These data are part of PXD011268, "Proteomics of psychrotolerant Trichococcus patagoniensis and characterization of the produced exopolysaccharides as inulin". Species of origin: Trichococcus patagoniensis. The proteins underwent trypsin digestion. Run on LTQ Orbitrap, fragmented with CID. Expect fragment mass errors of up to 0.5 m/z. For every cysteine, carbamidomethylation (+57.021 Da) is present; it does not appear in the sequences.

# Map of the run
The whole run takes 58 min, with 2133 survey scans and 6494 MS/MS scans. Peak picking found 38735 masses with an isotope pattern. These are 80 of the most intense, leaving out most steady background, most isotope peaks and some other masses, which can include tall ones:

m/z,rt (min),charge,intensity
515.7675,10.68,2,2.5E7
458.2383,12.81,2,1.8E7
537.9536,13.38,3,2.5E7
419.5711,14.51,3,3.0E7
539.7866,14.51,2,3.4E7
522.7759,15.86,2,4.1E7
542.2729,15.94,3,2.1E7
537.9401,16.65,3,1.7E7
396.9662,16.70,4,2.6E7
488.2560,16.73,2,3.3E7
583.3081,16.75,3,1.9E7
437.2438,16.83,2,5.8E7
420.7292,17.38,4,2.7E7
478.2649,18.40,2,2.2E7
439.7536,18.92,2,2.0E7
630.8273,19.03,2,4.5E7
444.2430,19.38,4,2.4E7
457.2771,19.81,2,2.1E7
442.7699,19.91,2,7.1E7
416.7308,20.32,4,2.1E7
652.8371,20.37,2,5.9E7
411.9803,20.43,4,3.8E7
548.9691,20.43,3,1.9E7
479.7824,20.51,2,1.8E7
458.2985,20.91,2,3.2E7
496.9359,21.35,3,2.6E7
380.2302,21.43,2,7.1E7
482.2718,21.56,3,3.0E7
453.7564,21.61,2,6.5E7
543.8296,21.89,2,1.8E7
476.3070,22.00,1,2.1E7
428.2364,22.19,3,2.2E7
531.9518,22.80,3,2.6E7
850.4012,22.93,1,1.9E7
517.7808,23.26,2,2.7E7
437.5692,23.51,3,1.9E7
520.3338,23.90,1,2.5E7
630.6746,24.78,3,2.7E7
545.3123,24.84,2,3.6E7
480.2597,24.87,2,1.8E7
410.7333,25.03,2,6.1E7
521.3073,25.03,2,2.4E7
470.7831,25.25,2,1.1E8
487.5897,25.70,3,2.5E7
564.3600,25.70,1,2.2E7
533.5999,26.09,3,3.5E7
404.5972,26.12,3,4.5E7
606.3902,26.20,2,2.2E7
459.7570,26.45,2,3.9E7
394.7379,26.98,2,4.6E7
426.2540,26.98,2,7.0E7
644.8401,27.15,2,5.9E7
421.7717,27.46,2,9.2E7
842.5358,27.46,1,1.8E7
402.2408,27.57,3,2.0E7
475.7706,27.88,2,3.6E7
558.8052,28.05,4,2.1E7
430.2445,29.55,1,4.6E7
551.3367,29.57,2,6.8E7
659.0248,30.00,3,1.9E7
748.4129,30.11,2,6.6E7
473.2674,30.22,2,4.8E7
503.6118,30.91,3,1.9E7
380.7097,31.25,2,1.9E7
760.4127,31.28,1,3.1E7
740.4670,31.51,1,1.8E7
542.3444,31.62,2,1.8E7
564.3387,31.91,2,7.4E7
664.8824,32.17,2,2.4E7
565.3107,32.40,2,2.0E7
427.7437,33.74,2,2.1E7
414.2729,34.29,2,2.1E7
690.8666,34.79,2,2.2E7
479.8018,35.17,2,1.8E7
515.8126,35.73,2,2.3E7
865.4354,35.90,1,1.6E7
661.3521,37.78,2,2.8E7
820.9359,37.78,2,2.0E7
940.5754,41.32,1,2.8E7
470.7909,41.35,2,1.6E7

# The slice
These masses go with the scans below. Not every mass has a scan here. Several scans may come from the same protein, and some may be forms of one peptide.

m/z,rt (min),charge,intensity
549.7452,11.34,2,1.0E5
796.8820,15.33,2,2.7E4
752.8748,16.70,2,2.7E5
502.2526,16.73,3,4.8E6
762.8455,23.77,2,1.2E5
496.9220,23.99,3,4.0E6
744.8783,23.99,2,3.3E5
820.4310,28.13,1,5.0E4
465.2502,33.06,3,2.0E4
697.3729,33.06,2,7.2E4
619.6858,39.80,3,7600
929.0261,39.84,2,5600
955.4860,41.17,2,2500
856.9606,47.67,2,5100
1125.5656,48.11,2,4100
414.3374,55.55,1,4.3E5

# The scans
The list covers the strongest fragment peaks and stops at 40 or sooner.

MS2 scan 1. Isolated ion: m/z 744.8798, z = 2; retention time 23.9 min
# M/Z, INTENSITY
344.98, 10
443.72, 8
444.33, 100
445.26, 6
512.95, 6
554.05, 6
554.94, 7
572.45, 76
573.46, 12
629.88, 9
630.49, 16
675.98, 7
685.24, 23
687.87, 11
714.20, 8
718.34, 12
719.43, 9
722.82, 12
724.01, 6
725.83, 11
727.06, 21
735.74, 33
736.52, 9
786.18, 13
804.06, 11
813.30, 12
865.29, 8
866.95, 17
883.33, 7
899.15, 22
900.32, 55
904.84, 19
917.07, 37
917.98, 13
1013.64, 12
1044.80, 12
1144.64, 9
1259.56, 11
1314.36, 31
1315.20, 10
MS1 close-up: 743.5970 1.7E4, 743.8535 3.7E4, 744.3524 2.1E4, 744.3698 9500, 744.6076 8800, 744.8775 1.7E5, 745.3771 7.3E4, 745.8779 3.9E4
Ions assigned: 344.98: b3 | 444.33: y4 | 445.26: y4 13C | 554.05: y5-H2O | 554.94: y5-NH3 | 572.45: y5 or y10(2+) | 630.49: y11(2+) | 675.98: b6 | 685.24: y6 | 735.74: precursor-H2O(2+) | 786.18: b7-H2O | 804.06: b7 | 813.30: y7 | 883.33: y8-NH3 | 899.15: b8-H2O | 900.32: y8 | 917.07: b8 | 917.98: b8 13C | 1013.64: y9 | 1144.64: y10 | 1259.56: y11 | 1314.36: b12 | 1315.20: b12 13C
Call: TQDMLSQIKPGDR
Reliability: 99%

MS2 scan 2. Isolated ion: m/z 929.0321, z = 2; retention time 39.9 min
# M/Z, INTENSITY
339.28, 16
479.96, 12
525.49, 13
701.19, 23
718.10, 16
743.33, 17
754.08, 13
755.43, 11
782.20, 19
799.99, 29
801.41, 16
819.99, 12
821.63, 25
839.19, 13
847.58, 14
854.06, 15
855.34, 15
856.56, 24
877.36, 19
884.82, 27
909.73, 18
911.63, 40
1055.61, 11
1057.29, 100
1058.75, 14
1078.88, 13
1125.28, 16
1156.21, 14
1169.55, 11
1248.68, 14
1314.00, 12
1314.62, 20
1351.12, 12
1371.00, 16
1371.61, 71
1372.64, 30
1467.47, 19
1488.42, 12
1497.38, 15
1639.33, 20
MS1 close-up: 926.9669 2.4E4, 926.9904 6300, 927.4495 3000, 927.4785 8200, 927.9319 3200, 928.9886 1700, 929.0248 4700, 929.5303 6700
Ions assigned: 701.19: b8 | 743.33: y8 | 782.20: b9-H2O | 1057.29: y11 | 1314.62: y14 | 1371.61: y15 | 1372.64: y15 13C
Call: TSALIGGTVQSVGQVVAAAK
Reliability: 90%

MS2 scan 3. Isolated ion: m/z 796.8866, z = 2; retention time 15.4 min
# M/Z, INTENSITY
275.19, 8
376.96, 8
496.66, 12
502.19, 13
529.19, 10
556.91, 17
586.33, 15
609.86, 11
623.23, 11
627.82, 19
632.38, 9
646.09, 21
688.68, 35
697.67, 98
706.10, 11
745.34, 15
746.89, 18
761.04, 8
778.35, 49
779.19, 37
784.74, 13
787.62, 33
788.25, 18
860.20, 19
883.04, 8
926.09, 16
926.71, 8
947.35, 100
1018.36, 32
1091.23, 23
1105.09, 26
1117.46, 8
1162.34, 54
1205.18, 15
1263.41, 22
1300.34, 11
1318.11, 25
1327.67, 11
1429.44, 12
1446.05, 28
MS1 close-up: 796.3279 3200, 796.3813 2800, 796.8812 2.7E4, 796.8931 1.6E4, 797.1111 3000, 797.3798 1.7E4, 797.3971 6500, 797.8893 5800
Ions assigned: 275.19: y2 | 502.19: y4 | 556.91: b6-H2O | 623.23: y12-H2O(2+) | 632.38: y12(2+) | 646.09: b7 | 688.68: y13-H2O(2+) | 697.67: y13(2+) | 745.34: y6 | 787.62: precursor-H2O(2+) | 860.20: y7 | 947.35: y8 | 1018.36: y9 | 1091.23: b11 | 1105.09: y10 | 1162.34: y11 | 1205.18: b12 | 1263.41: y12 | 1300.34: b13-H2O | 1429.44: b14-NH3
Call: VVMTGSASDNENLQK
Reliability: 99%

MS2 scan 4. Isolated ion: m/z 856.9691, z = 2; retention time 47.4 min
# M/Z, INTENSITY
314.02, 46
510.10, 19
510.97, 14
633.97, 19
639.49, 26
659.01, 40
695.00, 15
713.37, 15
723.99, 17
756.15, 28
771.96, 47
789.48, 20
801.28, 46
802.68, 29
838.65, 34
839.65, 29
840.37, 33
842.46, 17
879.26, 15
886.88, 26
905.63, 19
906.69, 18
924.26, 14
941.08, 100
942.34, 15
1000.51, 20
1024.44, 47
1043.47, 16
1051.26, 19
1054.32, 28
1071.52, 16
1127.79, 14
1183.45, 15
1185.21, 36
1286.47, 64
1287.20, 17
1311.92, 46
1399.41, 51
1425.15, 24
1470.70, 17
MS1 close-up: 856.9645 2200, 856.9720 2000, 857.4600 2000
Ions assigned: 314.02: b3 | 510.10: b5-H2O | 659.01: y5 | 695.00: b7-H2O | 771.96: y6 | 924.26: b9-NH3 | 941.08: b9 | 1054.32: b10 | 1071.52: y9 | 1183.45: b11 | 1185.21: y10 | 1286.47: y11 | 1399.41: y12 | 1470.70: y13
Call: NQAITNAEVIEELIR
Reliability: 99%

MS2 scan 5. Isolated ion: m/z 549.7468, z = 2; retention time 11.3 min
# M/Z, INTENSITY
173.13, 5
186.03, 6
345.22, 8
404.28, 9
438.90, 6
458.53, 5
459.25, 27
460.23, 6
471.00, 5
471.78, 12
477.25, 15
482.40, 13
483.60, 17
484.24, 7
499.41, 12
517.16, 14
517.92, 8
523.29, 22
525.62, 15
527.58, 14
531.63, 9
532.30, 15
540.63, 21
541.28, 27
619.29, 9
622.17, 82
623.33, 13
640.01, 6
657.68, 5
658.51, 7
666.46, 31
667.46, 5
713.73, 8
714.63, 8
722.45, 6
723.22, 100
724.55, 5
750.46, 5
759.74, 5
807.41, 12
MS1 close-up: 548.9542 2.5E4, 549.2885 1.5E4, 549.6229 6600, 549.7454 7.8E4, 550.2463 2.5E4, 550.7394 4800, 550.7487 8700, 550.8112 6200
Ions assigned: -
Call: unknown

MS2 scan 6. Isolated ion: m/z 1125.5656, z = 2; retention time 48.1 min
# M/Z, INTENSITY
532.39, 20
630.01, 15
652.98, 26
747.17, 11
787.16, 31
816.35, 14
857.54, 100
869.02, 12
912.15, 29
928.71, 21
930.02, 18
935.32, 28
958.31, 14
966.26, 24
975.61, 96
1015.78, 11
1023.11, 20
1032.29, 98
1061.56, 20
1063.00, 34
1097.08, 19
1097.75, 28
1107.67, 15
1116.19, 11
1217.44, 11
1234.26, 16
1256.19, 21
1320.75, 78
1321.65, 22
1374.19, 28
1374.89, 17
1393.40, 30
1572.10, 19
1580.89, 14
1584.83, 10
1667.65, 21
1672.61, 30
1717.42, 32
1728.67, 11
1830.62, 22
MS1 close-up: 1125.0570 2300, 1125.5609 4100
Ions assigned: 532.39: y4 | 816.35: b8 | 857.54: y7 | 958.31: y8 | 975.61: y18(2+) | 1023.11: y19-H2O(2+) | 1032.29: y19(2+) | 1116.19: precursor-H2O(2+) | 1217.44: b12-NH3 | 1320.75: y12 | 1321.65: y12 13C | 1580.89: y14 | 1584.83: b16-H2O | 1667.65: y15
Call: DALPNASFIGFTGTPIDLEDR selected as M+1
Reliability: 98%

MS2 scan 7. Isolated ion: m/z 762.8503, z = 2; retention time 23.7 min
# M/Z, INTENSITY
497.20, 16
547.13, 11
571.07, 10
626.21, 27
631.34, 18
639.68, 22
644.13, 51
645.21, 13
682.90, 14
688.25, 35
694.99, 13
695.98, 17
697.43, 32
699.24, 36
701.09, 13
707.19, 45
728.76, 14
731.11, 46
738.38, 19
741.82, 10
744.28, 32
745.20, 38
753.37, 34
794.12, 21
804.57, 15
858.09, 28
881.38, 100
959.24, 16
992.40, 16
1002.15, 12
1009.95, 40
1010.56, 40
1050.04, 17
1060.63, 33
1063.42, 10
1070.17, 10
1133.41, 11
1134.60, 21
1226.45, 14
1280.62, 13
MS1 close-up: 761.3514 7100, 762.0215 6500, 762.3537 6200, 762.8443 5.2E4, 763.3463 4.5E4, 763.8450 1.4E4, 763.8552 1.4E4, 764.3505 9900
Ions assigned: 497.20: b5-H2O | 626.21: b6-H2O | 644.13: b6 | 645.21: b6 13C | 697.43: y6 | 731.11: b7 | 753.37: precursor-H2O(2+) | 794.12: y7 | 881.38: y8 | 992.40: y9-H2O | 1010.56: y9 | 1063.42: y10-H2O | 1133.41: b11-H2O | 1280.62: b12
Call: GEEQAESPHEGEIL
Reliability: 90%

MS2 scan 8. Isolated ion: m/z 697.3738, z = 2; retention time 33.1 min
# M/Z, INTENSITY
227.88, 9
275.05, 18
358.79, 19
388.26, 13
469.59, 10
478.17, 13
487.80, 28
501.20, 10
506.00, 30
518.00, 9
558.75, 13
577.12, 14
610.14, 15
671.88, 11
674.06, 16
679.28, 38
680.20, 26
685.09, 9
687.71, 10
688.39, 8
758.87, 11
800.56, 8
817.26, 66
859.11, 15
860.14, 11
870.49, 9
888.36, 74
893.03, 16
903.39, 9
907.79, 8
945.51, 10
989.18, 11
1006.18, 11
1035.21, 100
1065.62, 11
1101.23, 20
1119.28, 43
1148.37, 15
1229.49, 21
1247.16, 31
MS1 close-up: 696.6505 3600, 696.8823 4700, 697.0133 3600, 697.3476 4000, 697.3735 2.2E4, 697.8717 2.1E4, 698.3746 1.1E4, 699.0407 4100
Ions assigned: 227.88: b3-H2O | 275.05: y2 | 358.79: b4 | 388.26: y3 | 478.17: a5 | 501.20: y4 | 506.00: b5 | 518.00: y9(2+) | 577.12: b6 | 610.14: y11(2+) | 674.06: b7-H2O | 685.09: y6-NH3 | 688.39: precursor-H2O(2+) | 817.26: y7 | 888.36: y8 | 893.03: b9 | 989.18: b10-NH3 | 1006.18: b10 | 1035.21: y9 | 1101.23: b11-H2O | 1119.28: b11 | 1148.37: y10 | 1229.49: b12-H2O | 1247.16: b12
Call: SSALFADNSLIQK
Reliability: 99%

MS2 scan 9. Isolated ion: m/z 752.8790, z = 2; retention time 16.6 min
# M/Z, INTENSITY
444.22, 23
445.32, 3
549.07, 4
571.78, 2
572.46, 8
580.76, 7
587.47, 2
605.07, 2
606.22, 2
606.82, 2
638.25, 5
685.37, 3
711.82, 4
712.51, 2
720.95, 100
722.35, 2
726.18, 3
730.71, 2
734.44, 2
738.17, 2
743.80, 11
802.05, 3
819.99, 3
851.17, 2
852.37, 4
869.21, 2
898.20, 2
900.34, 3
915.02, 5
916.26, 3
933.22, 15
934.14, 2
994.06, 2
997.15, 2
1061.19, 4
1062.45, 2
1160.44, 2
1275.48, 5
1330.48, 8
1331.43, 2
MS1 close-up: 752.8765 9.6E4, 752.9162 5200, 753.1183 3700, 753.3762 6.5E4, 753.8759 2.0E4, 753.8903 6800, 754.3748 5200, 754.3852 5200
Compared with scan 1, this peptide measures about 16.00 Da heavier. The peaks in common include that scan's y4, y6 and y8. Moved by the same mass, divided by the ion's charge: scan 1's b8 to 933.22, b12 to 1330.48, y11 to 1275.48, y11(2+) to 638.25.
Ions assigned: 444.22: y4 | 445.32: y4 13C | 580.76: y10(2+) | 605.07: b5 | 638.25: y11(2+) | 685.37: y6 | 743.80: precursor-H2O(2+) | 900.34: y8 | 933.22: b8 | 934.14: b8 13C | 1275.48: y11 | 1330.48: b12 | 1331.43: b12 13C
Call: TQDM[Oxidation]LSQIKPGDR
Reliability: 99%

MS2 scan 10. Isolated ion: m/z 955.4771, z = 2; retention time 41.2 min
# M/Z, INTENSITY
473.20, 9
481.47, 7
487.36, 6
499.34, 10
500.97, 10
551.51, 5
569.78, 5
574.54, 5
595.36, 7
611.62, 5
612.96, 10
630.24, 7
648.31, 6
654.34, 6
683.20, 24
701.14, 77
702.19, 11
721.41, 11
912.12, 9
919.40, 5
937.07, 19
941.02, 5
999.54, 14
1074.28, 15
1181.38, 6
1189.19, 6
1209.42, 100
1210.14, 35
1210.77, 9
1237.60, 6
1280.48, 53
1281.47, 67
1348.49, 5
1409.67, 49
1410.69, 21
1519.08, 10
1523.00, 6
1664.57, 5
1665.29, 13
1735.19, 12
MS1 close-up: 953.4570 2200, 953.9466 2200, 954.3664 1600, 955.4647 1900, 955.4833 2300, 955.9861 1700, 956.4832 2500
Ions assigned: 473.20: a5 | 487.36: y4 | 500.97: b5 | 612.96: b6-NH3 | 630.24: b6 | 683.20: b7-H2O | 701.14: b7 | 702.19: b7 13C | 721.41: y6 | 912.12: y16(2+) | 999.54: y8 | 1074.28: b10 | 1189.19: b11 | 1209.42: y10 | 1280.48: y11 | 1409.67: y12 | 1410.69: y12 13C | 1664.57: b15
Call: SGQDIEAPIYDFSIQAR
Reliability: 99%

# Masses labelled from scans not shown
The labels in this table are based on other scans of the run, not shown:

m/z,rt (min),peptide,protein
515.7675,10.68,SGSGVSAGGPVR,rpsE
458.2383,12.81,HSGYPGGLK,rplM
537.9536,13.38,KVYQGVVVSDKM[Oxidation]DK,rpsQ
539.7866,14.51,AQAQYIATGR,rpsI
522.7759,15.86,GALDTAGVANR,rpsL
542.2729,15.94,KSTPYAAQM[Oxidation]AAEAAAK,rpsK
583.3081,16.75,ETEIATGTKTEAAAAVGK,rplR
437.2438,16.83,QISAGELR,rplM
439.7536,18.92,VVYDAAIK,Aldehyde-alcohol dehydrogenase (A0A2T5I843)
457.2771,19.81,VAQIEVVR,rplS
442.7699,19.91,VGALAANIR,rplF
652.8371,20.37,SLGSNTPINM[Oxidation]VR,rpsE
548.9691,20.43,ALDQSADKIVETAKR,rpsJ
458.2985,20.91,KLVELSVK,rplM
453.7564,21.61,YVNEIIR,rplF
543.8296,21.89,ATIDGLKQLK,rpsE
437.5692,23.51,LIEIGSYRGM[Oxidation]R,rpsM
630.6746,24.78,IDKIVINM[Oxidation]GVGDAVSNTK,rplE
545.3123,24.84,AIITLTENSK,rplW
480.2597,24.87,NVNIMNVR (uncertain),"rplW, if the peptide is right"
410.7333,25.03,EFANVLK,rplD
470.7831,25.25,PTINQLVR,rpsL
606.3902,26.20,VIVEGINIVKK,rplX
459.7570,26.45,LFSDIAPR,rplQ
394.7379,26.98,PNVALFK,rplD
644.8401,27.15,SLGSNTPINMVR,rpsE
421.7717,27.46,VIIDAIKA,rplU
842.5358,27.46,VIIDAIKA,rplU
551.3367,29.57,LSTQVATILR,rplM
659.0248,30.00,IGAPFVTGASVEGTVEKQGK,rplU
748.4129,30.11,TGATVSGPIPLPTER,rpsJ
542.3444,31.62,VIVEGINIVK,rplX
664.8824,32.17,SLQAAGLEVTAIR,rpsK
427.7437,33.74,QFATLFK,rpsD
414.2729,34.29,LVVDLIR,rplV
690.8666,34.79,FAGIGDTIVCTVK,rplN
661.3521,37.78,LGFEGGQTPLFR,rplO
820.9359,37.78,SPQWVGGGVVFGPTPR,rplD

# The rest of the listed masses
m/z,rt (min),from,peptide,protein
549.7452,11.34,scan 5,not assigned,-
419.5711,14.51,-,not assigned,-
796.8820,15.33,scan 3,VVMTGSASDNENLQK,Type I restriction enzyme endonuclease subunit (A0A2T5IL25)
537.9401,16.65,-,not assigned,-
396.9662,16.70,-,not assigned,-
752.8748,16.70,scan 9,TQDM[Oxidation]LSQIKPGDR,Protein translocase subunit yajC (A0A2T5I810)
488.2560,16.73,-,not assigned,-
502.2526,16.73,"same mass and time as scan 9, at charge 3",TQDM[Oxidation]LSQIKPGDR,Protein translocase subunit yajC (A0A2T5I810)
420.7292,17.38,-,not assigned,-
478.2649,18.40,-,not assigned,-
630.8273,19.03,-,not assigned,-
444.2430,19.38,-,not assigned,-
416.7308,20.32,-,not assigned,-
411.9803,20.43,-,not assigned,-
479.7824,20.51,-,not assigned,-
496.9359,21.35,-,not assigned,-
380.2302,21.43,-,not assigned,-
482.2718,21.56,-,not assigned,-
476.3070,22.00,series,"likely an ethoxylated polymer, one of a series with steps of C2H4O",-
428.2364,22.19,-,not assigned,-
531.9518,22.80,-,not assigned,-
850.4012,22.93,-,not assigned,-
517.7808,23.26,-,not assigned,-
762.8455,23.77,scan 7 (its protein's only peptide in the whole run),GEEQAESPHEGEIL,Nitrogen fixation NifU-like protein (A0A2T5IIX1) (rests on one peptide)
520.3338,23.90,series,"likely an ethoxylated polymer, one of a series with steps of C2H4O",-
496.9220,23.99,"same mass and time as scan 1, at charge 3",TQDMLSQIKPGDR,Protein translocase subunit yajC (A0A2T5I810)
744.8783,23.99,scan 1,TQDMLSQIKPGDR,Protein translocase subunit yajC (A0A2T5I810)
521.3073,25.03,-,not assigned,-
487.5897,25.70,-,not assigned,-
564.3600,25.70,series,"likely an ethoxylated polymer, one of a series with steps of C2H4O",-
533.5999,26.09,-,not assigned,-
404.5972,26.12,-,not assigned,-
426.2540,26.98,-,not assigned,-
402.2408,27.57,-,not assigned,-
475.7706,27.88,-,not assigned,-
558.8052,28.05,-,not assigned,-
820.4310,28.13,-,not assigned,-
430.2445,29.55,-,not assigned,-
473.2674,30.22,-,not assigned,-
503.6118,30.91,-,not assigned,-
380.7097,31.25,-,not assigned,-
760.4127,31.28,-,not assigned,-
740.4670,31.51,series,"likely an ethoxylated polymer, one of a series with steps of C2H4O",-
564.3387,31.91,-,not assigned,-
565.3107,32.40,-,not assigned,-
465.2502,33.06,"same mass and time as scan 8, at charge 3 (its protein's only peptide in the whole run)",SSALFADNSLIQK,Uncharacterized protein (A0A2T5IHG7) (rests on one peptide)
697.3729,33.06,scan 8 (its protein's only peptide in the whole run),SSALFADNSLIQK,Uncharacterized protein (A0A2T5IHG7) (rests on one peptide)
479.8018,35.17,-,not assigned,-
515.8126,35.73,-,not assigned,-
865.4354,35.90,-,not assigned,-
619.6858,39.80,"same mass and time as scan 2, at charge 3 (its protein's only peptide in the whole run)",TSALIGGTVQSVGQVVAAAK,Putative integral membrane protein (TIGR00698 family) (A0A2T5IK22) (rests on one peptide)
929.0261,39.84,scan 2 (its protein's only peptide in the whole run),TSALIGGTVQSVGQVVAAAK,Putative integral membrane protein (TIGR00698 family) (A0A2T5IK22) (rests on one peptide)
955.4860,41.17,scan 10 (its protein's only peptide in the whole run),SGQDIEAPIYDFSIQAR,Uridine kinase (A0A2T5IL73) (rests on one peptide)
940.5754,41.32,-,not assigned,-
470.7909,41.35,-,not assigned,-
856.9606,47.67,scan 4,NQAITNAEVIEELIR,Type I restriction enzyme endonuclease subunit (A0A2T5IL25)
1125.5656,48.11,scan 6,DALPNASFIGFTGTPIDLEDR selected as M+1,Type I restriction enzyme endonuclease subunit (A0A2T5IL25)
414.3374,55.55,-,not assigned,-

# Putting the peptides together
- Scans 3, 4 and 6: 3 peptides of Type I restriction enzyme endonuclease subunit (C8U37_10870, A0A2T5IL25). These scans cover residues 466-486, 626-640 and 941-955 of its 1082 residues.